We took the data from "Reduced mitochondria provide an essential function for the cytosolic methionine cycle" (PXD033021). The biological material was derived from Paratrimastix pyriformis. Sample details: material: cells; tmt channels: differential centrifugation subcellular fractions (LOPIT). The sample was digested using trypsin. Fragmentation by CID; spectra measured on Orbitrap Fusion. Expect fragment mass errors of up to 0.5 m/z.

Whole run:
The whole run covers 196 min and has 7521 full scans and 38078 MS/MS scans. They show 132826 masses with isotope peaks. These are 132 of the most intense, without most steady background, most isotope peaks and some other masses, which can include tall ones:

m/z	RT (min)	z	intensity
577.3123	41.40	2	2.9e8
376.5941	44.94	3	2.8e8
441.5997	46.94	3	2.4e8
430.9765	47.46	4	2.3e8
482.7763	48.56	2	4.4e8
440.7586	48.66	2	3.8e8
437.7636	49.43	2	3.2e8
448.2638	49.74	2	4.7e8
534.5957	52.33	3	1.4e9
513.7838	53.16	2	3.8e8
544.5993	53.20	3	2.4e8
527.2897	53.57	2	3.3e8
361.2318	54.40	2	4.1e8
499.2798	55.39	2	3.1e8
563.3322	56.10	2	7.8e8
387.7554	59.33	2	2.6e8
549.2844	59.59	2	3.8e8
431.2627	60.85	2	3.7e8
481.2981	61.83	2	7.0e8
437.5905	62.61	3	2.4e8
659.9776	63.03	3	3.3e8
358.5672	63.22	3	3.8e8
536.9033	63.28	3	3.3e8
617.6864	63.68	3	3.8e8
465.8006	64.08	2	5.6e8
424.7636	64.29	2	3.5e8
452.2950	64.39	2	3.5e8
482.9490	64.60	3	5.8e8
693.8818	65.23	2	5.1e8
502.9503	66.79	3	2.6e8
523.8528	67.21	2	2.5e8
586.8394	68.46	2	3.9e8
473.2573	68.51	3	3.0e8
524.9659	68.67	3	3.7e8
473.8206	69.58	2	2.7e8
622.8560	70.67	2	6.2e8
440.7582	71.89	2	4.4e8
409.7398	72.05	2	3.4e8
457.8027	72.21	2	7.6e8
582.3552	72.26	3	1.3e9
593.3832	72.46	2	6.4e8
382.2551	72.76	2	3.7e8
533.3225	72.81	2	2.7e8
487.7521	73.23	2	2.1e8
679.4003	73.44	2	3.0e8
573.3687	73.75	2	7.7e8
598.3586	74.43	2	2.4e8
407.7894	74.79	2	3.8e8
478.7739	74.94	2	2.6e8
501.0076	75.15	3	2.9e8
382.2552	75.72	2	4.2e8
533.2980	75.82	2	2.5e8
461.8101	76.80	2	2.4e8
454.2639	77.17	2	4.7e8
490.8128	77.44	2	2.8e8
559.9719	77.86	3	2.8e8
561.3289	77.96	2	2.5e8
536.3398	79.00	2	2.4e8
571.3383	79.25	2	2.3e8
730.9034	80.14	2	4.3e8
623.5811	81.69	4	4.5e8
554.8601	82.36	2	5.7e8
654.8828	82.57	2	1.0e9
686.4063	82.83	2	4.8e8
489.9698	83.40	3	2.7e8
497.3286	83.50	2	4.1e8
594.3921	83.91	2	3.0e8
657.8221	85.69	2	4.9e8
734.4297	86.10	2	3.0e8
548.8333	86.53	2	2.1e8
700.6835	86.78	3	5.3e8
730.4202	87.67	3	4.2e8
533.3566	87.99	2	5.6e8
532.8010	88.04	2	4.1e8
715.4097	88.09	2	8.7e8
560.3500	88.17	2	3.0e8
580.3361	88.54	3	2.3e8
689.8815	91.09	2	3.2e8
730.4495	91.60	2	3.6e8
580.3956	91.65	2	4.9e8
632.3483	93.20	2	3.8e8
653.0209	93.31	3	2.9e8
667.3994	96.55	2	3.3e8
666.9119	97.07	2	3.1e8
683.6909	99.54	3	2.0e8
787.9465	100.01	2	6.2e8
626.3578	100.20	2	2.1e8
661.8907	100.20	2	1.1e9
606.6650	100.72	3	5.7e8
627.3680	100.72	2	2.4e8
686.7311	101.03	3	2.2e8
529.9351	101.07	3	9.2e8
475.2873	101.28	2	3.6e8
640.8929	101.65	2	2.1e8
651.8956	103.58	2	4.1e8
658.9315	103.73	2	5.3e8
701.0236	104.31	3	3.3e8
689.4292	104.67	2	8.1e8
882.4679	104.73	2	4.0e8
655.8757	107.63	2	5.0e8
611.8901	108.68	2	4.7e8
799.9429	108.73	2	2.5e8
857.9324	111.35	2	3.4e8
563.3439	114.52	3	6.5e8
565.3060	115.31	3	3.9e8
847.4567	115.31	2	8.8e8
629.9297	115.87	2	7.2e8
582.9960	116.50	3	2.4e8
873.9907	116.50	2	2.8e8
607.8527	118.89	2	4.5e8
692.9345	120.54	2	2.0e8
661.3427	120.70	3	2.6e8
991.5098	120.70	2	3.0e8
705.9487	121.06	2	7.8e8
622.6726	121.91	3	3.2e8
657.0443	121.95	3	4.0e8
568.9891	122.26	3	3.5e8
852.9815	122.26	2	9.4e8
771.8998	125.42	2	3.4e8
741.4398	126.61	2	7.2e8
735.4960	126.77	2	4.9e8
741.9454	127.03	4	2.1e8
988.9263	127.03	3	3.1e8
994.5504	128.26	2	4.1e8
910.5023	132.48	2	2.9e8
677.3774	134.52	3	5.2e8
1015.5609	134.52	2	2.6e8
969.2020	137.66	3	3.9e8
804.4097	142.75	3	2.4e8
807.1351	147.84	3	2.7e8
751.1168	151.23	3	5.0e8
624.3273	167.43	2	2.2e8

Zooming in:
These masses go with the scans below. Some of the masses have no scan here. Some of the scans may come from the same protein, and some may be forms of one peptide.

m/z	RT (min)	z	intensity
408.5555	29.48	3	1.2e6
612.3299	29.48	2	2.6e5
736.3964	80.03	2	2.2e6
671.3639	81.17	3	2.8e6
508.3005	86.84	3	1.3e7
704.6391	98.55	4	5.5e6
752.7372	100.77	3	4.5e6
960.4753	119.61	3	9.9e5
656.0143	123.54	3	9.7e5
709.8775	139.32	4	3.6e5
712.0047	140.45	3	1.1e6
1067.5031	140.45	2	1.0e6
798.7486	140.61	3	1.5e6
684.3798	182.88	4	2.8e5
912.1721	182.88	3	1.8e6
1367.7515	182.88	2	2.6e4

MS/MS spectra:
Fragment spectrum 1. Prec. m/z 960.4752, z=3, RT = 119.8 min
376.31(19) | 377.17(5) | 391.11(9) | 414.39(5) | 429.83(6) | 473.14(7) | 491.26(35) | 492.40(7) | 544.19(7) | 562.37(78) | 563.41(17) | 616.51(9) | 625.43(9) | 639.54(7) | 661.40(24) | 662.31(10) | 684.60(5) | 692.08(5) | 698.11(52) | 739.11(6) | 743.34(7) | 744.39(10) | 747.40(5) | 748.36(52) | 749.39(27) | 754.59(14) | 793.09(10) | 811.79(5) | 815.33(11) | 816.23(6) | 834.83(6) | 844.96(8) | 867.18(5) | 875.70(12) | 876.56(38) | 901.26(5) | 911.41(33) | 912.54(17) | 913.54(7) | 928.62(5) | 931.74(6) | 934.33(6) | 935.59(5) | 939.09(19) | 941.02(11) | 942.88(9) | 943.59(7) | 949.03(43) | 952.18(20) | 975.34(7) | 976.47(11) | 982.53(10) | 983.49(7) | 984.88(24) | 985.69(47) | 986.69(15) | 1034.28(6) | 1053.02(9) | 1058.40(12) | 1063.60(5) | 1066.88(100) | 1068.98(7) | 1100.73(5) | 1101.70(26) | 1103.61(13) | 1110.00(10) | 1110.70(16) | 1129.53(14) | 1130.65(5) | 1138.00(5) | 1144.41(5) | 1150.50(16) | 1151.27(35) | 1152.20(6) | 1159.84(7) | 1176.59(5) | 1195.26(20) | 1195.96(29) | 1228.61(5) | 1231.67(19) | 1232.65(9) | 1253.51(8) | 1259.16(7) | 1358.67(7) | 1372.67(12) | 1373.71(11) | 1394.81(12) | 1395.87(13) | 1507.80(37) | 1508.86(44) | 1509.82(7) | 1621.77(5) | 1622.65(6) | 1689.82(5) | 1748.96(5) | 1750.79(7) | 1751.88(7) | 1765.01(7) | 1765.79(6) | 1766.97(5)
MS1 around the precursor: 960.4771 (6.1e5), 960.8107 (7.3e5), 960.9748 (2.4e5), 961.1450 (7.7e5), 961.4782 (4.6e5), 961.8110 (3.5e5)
Proposed sequence: (+229.16)-LAC(+57.02)QLC(+57.02)QQYINEM(+15.99)AYSVADK(+229.16)
Reliability: near certain
Source protein: T-complex protein 1 subunit eta (PAPYR_10108, A0ABQ8U6R9)
Matched peaks: 376.31 -> y1, 377.17 -> y1 isotope, 414.39 -> b2, 491.26 -> y2, 492.40 -> y2 isotope, 562.37 -> y3, 563.41 -> y3 isotope, 616.51 -> b8^2, 661.40 -> y4, 662.31 -> y4 isotope, 698.11 -> b9^2, 743.34 -> y11^2, 748.36 -> y5, 749.39 -> y5 isotope, 754.59 -> b10^2, 815.33 -> b5, 816.23 -> b5 isotope, 911.41 -> y6, 912.54 -> y6 isotope, 982.53 -> y7, 983.49 -> y7 isotope, 984.88 -> b14^2, 1066.88 -> b15^2, 1103.61 -> b7, 1110.00 -> b16^2, 1129.53 -> y8, 1130.65 -> y8 isotope, 1150.50 -> b17-H2O^2, 1195.26 -> b18^2, 1231.67 -> b8, 1232.65 -> b8 isotope, 1372.67 -> y10, 1373.71 -> y10 isotope, 1394.81 -> b9, 1395.87 -> b9 isotope, 1507.80 -> b10, 1621.77 -> b11, 1622.65 -> b11 isotope, 1750.79 -> b12, 1751.88 -> b12 isotope

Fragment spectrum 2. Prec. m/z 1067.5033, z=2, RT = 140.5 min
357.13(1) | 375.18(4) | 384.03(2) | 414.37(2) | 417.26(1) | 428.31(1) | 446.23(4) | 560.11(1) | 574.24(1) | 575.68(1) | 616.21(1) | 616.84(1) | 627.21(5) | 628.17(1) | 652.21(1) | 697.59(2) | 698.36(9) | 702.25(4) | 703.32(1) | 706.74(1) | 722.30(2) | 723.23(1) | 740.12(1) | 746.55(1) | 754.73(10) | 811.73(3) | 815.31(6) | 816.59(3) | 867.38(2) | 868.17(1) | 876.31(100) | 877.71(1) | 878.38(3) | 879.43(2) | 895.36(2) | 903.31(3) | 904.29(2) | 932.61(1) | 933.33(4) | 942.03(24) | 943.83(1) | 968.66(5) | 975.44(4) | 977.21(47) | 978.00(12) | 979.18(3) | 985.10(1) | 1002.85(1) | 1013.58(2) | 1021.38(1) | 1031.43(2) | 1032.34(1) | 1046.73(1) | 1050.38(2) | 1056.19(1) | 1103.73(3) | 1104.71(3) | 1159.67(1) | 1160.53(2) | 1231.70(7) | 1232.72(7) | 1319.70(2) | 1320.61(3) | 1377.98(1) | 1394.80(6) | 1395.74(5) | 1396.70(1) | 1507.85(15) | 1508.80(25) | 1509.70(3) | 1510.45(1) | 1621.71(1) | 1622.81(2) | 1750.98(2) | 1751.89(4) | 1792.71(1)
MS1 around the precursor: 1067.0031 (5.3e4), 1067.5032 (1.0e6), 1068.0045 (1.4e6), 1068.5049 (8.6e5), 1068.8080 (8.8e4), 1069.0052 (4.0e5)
Relative to scan 1, this peptide measures about 745.41 Da lighter. The peaks in common include that scan's b5, b7, b8, b9, b10 and b12. Moved by the same mass: scan 1's y8 to 384.03 (y3 here), y10 to 627.21 (y5 here).
Proposed sequence: (+229.16)-LAC(+57.02)QLC(+57.02)QQYINEMAY
Reliability: very likely
Source protein: T-complex protein 1 subunit eta (PAPYR_10108, A0ABQ8U6R9)
Matched peaks: 384.03 -> y3, 627.21 -> y5, 628.17 -> y5 isotope, 702.25 -> b4, 703.32 -> b4 isotope, 815.31 -> b5, 903.31 -> y7, 904.29 -> y7 isotope, 975.44 -> b6, 1013.58 -> y8-H2O, 1031.43 -> y8, 1032.34 -> y8 isotope, 1103.73 -> b7, 1231.70 -> b8, 1232.72 -> b8 isotope, 1319.70 -> y10, 1394.80 -> b9, 1395.74 -> b9 isotope, 1507.85 -> b10, 1750.98 -> b12

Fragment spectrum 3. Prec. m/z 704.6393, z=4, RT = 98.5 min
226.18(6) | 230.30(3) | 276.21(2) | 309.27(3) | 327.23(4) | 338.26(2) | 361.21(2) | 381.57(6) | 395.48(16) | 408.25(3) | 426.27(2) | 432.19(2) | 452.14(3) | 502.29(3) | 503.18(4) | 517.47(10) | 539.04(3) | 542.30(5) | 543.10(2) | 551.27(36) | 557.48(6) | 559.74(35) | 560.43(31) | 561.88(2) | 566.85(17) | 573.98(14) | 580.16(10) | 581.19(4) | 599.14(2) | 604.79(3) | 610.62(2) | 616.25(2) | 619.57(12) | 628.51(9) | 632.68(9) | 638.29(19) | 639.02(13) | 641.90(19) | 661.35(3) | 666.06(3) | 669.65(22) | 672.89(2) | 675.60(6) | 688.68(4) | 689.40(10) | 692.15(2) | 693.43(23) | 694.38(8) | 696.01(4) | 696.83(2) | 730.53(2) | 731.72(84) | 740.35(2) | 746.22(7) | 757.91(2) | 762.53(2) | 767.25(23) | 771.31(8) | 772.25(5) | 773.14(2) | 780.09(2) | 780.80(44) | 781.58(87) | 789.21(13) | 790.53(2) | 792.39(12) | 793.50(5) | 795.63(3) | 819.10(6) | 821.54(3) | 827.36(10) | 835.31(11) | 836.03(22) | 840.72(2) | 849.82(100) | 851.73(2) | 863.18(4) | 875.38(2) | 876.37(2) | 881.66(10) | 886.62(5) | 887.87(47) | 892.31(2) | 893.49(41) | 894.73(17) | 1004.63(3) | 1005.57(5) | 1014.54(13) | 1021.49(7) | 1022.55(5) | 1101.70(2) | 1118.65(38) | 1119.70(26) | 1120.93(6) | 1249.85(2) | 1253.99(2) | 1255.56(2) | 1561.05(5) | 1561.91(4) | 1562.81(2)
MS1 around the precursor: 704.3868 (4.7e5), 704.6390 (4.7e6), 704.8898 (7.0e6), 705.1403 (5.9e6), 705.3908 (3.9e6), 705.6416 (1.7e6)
Proposed sequence: (+229.16)-MAK(+229.16)PFIEEGVHPQTVIQNYR
Reliability: near certain
Source protein: T-complex protein 1 subunit eta (PAPYR_10108, A0ABQ8U6R9)
Matched peaks: 361.21 -> b1, 395.48 -> b3^2, 432.19 -> b2, 452.14 -> y3, 517.47 -> b5^2, 559.74 -> y9^2, 566.85 -> b11^3, 573.98 -> b6^2, 580.16 -> y4, 581.19 -> y4 isotope, 619.57 -> y10-H2O^2, 628.51 -> y10^2, 638.29 -> b7^2 or y16-H2O^3, 641.90 -> b13^3, 693.43 -> y5, 694.38 -> y5 isotope, 731.72 -> b9^2, 780.80 -> b10^2, 792.39 -> y6, 793.50 -> y6 isotope, 835.31 -> y14^2, 849.82 -> b11^2, 886.62 -> b4, 893.49 -> y7, 1021.49 -> y8, 1022.55 -> y8 isotope, 1118.65 -> y9, 1119.70 -> y9 isotope, 1561.05 -> b10, 1561.91 -> b10 isotope

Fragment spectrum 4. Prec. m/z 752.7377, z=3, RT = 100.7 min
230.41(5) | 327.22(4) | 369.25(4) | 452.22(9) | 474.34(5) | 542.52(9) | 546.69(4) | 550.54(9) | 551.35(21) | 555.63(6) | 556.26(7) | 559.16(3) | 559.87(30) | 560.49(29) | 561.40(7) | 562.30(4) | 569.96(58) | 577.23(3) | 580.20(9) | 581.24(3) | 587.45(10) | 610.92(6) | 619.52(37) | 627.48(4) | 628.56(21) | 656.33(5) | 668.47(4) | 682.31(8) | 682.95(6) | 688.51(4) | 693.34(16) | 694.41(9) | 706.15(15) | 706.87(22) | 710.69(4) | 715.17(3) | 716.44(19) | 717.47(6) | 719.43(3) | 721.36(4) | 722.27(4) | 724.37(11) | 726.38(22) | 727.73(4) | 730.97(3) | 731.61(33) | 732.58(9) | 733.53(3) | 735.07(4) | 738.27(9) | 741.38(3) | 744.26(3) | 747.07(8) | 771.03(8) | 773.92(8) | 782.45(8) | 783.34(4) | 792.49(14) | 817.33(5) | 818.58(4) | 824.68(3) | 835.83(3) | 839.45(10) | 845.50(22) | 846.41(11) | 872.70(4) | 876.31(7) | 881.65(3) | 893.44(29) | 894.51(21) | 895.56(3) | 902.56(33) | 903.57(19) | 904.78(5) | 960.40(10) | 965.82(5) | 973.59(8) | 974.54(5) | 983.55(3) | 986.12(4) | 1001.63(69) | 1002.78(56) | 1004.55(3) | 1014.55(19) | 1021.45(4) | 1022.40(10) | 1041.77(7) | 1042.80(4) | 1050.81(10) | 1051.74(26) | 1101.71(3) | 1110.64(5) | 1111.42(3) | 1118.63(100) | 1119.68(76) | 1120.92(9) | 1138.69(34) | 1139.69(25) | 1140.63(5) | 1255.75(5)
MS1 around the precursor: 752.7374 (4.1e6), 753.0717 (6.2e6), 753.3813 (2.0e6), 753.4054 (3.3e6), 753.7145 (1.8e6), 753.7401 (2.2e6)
Compared with scan 3, the neutral mass is about 559.34 Da lighter. Shared peaks include scan 3's y3, y4, y5, y6, y7, y9, y9^2 and y10^2. Shifted by that mass, divided by the ion's charge: that scan's b4 to 327.22 (b1 here), b10 to 1001.63 (b7 here), b11^2 to 569.96 (b8^2 here).
Proposed sequence: (+229.16)-PFIEEGVHPQTVIQNYR
Reliability: near certain
Source protein: T-complex protein 1 subunit eta (PAPYR_10108, A0ABQ8U6R9)
Matched peaks: 327.22 -> b1, 452.22 -> y3, 474.34 -> b2, 559.87 -> y9^2, 569.96 -> b8^2, 580.20 -> y4, 581.24 -> y4 isotope, 587.45 -> b3, 619.52 -> y10-H2O^2, 628.56 -> y10^2, 693.34 -> y5, 694.41 -> y5 isotope, 706.87 -> y12^2, 716.44 -> b4, 717.47 -> b4 isotope, 724.37 -> b11-NH3^2 or b11-H2O^2, 747.07 -> parent-H2O^3, 771.03 -> y13^2, 782.45 -> b12^2, 792.49 -> y6, 839.45 -> b13^2, 845.50 -> b5, 846.41 -> b5 isotope, 893.44 -> y7, 902.56 -> b6, 903.57 -> b6 isotope, 960.40 -> b15^2, 973.59 -> a7, 983.55 -> b7-H2O, 1001.63 -> b7, 1002.78 -> b7 isotope, 1041.77 -> b16^2, 1118.63 -> y9, 1119.68 -> y9 isotope, 1138.69 -> b8, 1139.69 -> b8 isotope, 1255.75 -> y10

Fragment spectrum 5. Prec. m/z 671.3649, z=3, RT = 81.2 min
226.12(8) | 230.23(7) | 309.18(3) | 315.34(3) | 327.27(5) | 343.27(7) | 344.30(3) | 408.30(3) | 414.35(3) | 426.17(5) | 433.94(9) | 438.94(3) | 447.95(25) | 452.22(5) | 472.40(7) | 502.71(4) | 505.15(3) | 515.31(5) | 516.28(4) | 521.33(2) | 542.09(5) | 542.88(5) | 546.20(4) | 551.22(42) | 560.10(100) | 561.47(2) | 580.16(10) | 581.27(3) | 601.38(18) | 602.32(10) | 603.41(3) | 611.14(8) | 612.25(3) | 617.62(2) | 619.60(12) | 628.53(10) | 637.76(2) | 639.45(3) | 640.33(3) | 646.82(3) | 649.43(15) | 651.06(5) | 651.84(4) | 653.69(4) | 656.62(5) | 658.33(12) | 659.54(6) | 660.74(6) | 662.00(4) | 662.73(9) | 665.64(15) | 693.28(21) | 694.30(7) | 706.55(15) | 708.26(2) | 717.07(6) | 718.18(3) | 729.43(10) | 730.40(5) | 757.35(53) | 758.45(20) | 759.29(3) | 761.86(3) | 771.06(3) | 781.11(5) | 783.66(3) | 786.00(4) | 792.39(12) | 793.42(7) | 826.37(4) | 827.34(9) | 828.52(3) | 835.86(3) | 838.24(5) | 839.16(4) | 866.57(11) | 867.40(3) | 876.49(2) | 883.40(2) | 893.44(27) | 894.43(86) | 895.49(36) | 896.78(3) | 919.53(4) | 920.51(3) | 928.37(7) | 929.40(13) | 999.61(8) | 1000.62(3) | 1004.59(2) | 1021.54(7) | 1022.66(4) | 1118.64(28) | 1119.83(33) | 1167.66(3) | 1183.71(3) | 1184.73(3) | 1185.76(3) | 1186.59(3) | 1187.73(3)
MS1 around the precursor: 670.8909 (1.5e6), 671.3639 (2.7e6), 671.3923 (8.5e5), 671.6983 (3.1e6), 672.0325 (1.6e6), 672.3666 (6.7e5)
Against scan 4, this peptide measures about 244.12 Da lighter. The peaks in common include scan 4's y3, y4, y5, y6, y7, y9, y10^2 and y12^2. Moved by the same mass: that scan's b3 to 343.27 (b1 here), b5 to 601.38 (b3 here), b6 to 658.33 (b4 here), b7 to 757.35 (b5 here), b8 to 894.43 (b6 here).
Proposed sequence: (+229.16)-IEEGVHPQTVIQNYR
Reliability: near certain
Source protein: T-complex protein 1 subunit eta (PAPYR_10108, A0ABQ8U6R9)
Matched peaks: 343.27 -> b1, 447.95 -> b6^2, 452.22 -> y3, 560.10 -> y9^2 or b8^2, 580.16 -> y4, 581.27 -> y4 isotope, 601.38 -> b3, 628.53 -> y10^2, 658.33 -> b4, 665.64 -> parent-H2O^3, 693.28 -> y5, 694.30 -> y5 isotope, 706.55 -> y12^2, 729.43 -> a5, 757.35 -> b5, 758.45 -> b5 isotope, 792.39 -> y6, 793.42 -> y6 isotope, 893.44 -> y7, 894.43 -> b6, 895.49 -> b6 isotope, 1021.54 -> y8, 1022.66 -> y8 isotope, 1118.64 -> y9

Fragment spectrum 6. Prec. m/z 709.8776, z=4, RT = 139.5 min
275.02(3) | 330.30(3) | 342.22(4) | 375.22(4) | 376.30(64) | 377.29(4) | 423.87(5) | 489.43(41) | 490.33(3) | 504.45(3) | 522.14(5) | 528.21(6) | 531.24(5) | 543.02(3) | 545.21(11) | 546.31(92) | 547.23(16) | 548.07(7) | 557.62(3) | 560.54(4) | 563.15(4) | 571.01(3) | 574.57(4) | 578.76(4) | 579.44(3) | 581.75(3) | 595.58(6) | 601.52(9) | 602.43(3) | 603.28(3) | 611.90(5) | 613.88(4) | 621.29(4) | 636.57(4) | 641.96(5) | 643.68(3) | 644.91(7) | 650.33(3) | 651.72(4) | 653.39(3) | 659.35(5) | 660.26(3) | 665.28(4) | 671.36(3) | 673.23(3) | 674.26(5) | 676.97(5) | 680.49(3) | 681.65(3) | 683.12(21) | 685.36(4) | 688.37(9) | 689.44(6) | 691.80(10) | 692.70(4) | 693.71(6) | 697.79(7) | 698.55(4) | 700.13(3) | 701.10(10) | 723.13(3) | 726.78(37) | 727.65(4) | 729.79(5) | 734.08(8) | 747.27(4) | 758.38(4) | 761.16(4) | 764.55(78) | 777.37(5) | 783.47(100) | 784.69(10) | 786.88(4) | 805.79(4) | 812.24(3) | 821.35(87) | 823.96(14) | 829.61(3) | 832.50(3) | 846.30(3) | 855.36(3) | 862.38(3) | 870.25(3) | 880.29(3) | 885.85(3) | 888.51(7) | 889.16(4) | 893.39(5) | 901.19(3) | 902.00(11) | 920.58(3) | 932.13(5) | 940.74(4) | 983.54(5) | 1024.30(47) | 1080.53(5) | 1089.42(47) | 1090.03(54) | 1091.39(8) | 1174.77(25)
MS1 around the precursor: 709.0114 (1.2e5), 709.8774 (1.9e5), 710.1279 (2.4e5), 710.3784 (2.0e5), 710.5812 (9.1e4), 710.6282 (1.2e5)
Proposed sequence: (+229.16)-M(+15.99)AVEAVQSLDEDLREDMIGIK(+229.16)
Reliability: near certain
Source protein: T-complex protein 1 subunit eta (PAPYR_10108, A0ABQ8U6R9)
Matched peaks: 376.30 -> y1, 489.43 -> y2, 490.33 -> y2 isotope, 546.31 -> y3, 691.80 -> y16-H2O^3 or y16-NH3^3, 701.10 -> b11-H2O^2 or y10-H2O^2, 823.96 -> b13^2, 902.00 -> b14^2, 1024.30 -> b16^2, 1089.42 -> b17^2, 1174.77 -> b19^2 or b9

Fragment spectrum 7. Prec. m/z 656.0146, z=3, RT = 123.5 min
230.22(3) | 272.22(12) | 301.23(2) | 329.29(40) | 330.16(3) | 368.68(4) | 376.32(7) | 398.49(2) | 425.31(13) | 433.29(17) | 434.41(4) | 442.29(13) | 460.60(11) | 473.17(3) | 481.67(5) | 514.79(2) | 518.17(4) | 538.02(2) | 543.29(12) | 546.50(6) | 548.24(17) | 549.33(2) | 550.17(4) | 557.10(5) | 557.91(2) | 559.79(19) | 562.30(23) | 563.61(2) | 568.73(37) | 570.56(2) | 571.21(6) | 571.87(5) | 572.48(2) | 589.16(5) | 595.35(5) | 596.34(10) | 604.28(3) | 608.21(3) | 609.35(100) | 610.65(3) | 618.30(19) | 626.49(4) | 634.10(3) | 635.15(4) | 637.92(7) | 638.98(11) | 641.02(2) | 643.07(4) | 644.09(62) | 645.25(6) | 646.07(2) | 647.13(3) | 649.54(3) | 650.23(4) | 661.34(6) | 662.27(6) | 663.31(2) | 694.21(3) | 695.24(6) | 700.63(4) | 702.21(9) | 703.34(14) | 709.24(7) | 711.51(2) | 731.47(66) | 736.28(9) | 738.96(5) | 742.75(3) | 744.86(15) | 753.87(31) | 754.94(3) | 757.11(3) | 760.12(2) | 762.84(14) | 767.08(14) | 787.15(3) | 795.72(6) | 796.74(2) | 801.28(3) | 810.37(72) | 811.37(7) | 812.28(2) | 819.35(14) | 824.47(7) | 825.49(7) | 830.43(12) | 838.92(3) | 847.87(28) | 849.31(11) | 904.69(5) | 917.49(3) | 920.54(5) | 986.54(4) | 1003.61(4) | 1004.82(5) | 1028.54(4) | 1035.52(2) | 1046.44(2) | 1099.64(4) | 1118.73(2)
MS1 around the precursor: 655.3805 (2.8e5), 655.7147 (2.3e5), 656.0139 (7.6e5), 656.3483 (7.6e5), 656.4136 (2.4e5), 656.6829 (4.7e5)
Proposed sequence: (+229.16)-AC(+57.02)QFLADTVSTTLGPR
Reliability: near certain
Source protein: T-complex protein 1 subunit eta (PAPYR_10108, A0ABQ8U6R9)
Matched peaks: 272.22 -> y2, 301.23 -> b1, 329.29 -> y3, 425.31 -> y4-NH3 or b5^2, 433.29 -> a2, 442.29 -> y4, 543.29 -> y5, 559.79 -> y11^2 or b8-H2O^2, 568.73 -> b8^2, 609.35 -> b9-H2O^2, 618.30 -> b9^2, 644.09 -> y6, 645.25 -> y6 isotope, 703.34 -> b11-H2O^2, 731.47 -> y7, 736.28 -> b4, 744.86 -> y14-NH3^2 or y14-H2O^2, 753.87 -> y14^2 or b12-H2O^2, 762.84 -> b12^2, 810.37 -> b13-H2O^2, 819.35 -> b13^2, 830.43 -> y8, 847.87 -> b14^2, 849.31 -> b5, 920.54 -> b6, 1035.52 -> b7

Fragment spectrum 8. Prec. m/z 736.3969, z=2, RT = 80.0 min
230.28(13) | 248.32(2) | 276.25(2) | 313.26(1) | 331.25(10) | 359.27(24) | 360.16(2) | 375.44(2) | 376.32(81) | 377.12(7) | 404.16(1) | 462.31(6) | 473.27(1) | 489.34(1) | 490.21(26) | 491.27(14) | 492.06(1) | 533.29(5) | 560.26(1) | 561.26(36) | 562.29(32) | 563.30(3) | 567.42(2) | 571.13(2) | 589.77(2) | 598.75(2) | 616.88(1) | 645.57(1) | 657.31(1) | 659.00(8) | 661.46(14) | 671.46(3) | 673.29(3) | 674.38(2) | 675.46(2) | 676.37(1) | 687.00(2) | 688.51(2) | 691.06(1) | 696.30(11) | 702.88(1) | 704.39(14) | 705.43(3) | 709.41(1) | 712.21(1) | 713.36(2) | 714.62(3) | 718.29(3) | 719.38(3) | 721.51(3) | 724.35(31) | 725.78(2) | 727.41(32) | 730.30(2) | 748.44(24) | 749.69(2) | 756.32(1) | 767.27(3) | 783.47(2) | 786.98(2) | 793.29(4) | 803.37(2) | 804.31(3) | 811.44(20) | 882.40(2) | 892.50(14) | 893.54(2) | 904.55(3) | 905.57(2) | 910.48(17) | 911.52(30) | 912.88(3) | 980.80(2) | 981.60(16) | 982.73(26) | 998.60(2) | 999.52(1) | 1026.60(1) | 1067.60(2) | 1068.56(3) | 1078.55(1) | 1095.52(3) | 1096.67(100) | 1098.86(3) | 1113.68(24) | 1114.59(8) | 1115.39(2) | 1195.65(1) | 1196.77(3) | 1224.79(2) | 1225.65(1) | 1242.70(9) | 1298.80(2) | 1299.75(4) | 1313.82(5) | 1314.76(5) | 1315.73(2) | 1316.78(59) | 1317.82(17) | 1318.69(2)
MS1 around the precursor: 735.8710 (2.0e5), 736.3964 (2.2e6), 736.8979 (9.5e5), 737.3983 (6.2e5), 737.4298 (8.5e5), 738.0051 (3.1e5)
Relative to scan 1, this peptide measures about 1407.62 Da lighter. Shared peaks include that scan's y1, y4, y5, y6 and y7.
Proposed sequence: (+229.16)-EMAYSVADK(+229.16)
Reliability: near certain
Source protein: T-complex protein 1 subunit eta (PAPYR_10108, A0ABQ8U6R9)
Matched peaks: 331.25 -> a1, 359.27 -> b1, 360.16 -> b1 isotope, 376.32 -> y1, 462.31 -> a2, 490.21 -> b2, 533.29 -> a3, 561.26 -> b3, 661.46 -> y4, 696.30 -> a4, 724.35 -> b4, 727.41 -> parent-H2O^2, 748.44 -> y5, 811.44 -> b5, 892.50 -> b6-H2O, 910.48 -> b6, 911.52 -> y6, 981.60 -> b7, 982.73 -> y7, 1068.56 -> a8, 1095.52 -> y8-H2O, 1096.67 -> b8, 1113.68 -> y8, 1114.59 -> y8 isotope

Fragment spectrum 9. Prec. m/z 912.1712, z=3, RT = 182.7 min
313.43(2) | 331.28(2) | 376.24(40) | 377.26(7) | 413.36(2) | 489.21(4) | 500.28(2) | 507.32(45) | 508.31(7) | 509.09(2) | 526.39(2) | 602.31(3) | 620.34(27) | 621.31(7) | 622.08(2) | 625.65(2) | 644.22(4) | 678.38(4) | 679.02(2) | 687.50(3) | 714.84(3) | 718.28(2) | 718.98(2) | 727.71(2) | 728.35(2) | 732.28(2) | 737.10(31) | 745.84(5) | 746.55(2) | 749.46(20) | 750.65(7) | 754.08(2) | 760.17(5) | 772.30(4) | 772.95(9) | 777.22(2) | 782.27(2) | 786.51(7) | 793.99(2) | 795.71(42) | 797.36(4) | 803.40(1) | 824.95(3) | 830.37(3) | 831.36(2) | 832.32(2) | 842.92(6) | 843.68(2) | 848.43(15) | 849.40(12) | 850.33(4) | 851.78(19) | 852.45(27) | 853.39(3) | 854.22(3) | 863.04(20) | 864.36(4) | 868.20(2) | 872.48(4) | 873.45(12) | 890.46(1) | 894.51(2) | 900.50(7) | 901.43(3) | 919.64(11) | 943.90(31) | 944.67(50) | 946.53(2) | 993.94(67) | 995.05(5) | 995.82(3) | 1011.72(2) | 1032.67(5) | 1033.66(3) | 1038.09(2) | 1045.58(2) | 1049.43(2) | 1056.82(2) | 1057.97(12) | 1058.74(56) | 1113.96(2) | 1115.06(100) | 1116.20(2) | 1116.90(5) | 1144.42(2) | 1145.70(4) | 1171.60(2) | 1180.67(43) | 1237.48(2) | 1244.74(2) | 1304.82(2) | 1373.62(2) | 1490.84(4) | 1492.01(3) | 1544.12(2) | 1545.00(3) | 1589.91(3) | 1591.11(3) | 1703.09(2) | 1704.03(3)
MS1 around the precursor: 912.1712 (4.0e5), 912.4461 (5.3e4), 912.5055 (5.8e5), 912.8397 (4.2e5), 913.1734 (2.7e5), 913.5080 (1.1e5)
Proposed sequence: (+229.16)-SQDAEIGDGTTSVVLIAVELMK(+229.16)
Reliability: near certain
Source protein: T-complex protein 1 subunit eta (PAPYR_10108, A0ABQ8U6R9)
Matched peaks: 376.24 -> y1, 377.26 -> y1 isotope, 507.32 -> y2, 508.31 -> y2 isotope, 620.34 -> y3, 621.31 -> y3 isotope, 737.10 -> b13-H2O^2, 745.84 -> b13^2, 749.46 -> y4, 750.65 -> y4 isotope, 786.51 -> b14-H2O^2, 795.71 -> b14^2, 842.92 -> b15-H2O^2, 848.43 -> y5, 851.78 -> b15^2, 873.45 -> b6, 919.64 -> y6, 943.90 -> b17^2, 993.94 -> b18^2, 1032.67 -> y7, 1033.66 -> y7 isotope, 1045.58 -> b8, 1057.97 -> b19^2, 1115.06 -> b20^2, 1244.74 -> y9, 1490.84 -> b13, 1492.01 -> b13 isotope, 1589.91 -> b14

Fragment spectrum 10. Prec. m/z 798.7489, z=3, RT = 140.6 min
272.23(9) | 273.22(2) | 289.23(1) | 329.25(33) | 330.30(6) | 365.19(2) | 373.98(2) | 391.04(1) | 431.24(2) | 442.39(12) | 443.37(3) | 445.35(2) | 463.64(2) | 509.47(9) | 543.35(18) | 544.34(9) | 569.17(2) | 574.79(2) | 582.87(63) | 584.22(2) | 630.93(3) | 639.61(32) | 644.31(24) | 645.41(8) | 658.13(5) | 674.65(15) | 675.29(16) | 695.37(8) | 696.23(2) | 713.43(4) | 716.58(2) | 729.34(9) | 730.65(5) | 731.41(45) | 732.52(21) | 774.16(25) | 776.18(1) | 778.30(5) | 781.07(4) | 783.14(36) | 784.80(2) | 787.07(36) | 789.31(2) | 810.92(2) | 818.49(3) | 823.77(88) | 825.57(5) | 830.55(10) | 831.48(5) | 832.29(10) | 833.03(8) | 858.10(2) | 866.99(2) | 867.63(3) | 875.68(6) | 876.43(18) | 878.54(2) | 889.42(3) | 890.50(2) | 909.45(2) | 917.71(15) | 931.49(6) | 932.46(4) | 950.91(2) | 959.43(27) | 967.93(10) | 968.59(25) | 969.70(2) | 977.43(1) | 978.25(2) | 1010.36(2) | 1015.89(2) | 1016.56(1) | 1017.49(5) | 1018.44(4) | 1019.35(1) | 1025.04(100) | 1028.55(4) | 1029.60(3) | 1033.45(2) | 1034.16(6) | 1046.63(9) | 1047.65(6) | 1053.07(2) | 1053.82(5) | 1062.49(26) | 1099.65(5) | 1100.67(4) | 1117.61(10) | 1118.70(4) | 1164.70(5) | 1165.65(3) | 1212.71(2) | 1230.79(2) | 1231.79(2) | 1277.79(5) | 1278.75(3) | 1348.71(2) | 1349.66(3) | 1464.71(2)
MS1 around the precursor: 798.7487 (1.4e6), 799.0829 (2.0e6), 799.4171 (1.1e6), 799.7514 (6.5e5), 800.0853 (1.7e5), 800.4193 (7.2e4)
Compared with scan 7, the neutral mass is about 428.20 Da heavier. The peaks in common include scan 7's y2, y3, y4, y5, y6, y7 and y8. Moved by the same mass, divided by the ion's charge: scan 7's b1 to 729.34 (b5 here), b4 to 1164.70 (b8 here), b5 to 1277.79 (b9 here), b6 to 1348.71 (b10 here), b8^2 to 783.14 (b12^2 here).
Proposed sequence: (+229.16)-SNINAC(+57.02)QFLADTVSTTLGPR
Reliability: near certain
Source protein: T-complex protein 1 subunit eta (PAPYR_10108, A0ABQ8U6R9)
Matched peaks: 272.23 -> y2, 329.25 -> y3, 431.24 -> b2, 442.39 -> y4, 443.37 -> y4 isotope, 509.47 -> b7^2, 543.35 -> y5, 582.87 -> b8^2, 639.61 -> b9^2, 644.31 -> y6, 645.41 -> y6 isotope, 675.29 -> b10^2, 713.43 -> y7-H2O, 729.34 -> b5, 731.41 -> y7, 774.16 -> b12-H2O^2, 783.14 -> b12^2, 823.77 -> b13-H2O^2, 830.55 -> y8, 831.48 -> y8 isotope, 832.29 -> b13^2, 866.99 -> b14-H2O^2, 876.43 -> b14^2, 889.42 -> b6, 890.50 -> b6 isotope, 917.71 -> b15-H2O^2 or y17-NH3^2, 931.49 -> y9, 932.46 -> y9 isotope, 967.93 -> b16-H2O^2, 1017.49 -> b7, 1028.55 -> y10-H2O, 1029.60 -> y10-H2O isotope, 1046.63 -> y10, 1047.65 -> y10 isotope, 1062.49 -> b18^2, 1117.61 -> y11, 1118.70 -> y11 isotope, 1164.70 -> b8, 1165.65 -> b8 isotope, 1230.79 -> y12, 1231.79 -> y12 isotope, 1277.79 -> b9, 1278.75 -> b9 isotope, 1348.71 -> b10

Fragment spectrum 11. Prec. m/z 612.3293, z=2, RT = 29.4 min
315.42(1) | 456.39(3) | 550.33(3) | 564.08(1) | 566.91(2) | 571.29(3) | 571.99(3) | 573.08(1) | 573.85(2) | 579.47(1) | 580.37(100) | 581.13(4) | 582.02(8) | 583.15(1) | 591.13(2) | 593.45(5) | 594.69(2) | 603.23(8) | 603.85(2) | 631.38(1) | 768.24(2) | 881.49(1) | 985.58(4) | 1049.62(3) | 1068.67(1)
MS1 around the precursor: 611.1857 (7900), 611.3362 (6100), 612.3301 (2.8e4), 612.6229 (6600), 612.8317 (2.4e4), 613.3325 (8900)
Proposed sequence: (+229.16)-LIHHGM(+15.99)DR
Reliability: very likely
Source protein: T-complex protein 1 subunit eta (PAPYR_10108, A0ABQ8U6R9)
Matched peaks: 456.39 -> b2, 593.45 -> b3, 603.23 -> parent-H2O^2, 1049.62 -> b7

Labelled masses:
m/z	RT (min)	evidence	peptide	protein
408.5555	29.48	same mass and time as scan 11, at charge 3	(+229.16)-LIHHGM(+15.99)DR	T-complex protein 1 subunit eta (A0ABQ8U6R9)
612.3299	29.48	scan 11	(+229.16)-LIHHGM(+15.99)DR	T-complex protein 1 subunit eta (A0ABQ8U6R9)
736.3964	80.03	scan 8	(+229.16)-EMAYSVADK(+229.16)	T-complex protein 1 subunit eta (A0ABQ8U6R9)
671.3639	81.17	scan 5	(+229.16)-IEEGVHPQTVIQNYR	T-complex protein 1 subunit eta (A0ABQ8U6R9)
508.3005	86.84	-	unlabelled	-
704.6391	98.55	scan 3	(+229.16)-MAK(+229.16)PFIEEGVHPQTVIQNYR	T-complex protein 1 subunit eta (A0ABQ8U6R9)
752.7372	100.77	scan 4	(+229.16)-PFIEEGVHPQTVIQNYR	T-complex protein 1 subunit eta (A0ABQ8U6R9)
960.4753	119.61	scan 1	(+229.16)-LAC(+57.02)QLC(+57.02)QQYINEM(+15.99)AYSVADK(+229.16)	T-complex protein 1 subunit eta (A0ABQ8U6R9)
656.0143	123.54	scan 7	(+229.16)-AC(+57.02)QFLADTVSTTLGPR	T-complex protein 1 subunit eta (A0ABQ8U6R9)
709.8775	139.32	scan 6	(+229.16)-M(+15.99)AVEAVQSLDEDLREDMIGIK(+229.16)	T-complex protein 1 subunit eta (A0ABQ8U6R9)
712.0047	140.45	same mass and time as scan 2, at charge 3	(+229.16)-LAC(+57.02)QLC(+57.02)QQYINEMAY	T-complex protein 1 subunit eta (A0ABQ8U6R9)
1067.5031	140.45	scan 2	(+229.16)-LAC(+57.02)QLC(+57.02)QQYINEMAY	T-complex protein 1 subunit eta (A0ABQ8U6R9)
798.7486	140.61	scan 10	(+229.16)-SNINAC(+57.02)QFLADTVSTTLGPR	T-complex protein 1 subunit eta (A0ABQ8U6R9)
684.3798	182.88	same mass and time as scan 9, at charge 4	(+229.16)-SQDAEIGDGTTSVVLIAVELMK(+229.16)	T-complex protein 1 subunit eta (A0ABQ8U6R9)
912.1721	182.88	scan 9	(+229.16)-SQDAEIGDGTTSVVLIAVELMK(+229.16)	T-complex protein 1 subunit eta (A0ABQ8U6R9)
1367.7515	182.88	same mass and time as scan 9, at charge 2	(+229.16)-SQDAEIGDGTTSVVLIAVELMK(+229.16)	T-complex protein 1 subunit eta (A0ABQ8U6R9)

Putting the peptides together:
- Scans 1, 2, 3, 4, 5, 6, 7, 8, 9, 10 and 11: 11 peptides of T-complex protein 1 subunit eta (PAPYR_10108, A0ABQ8U6R9). These scans cover residues 2-21, 26-33, 63-124 and 156-176 of its 537 residues.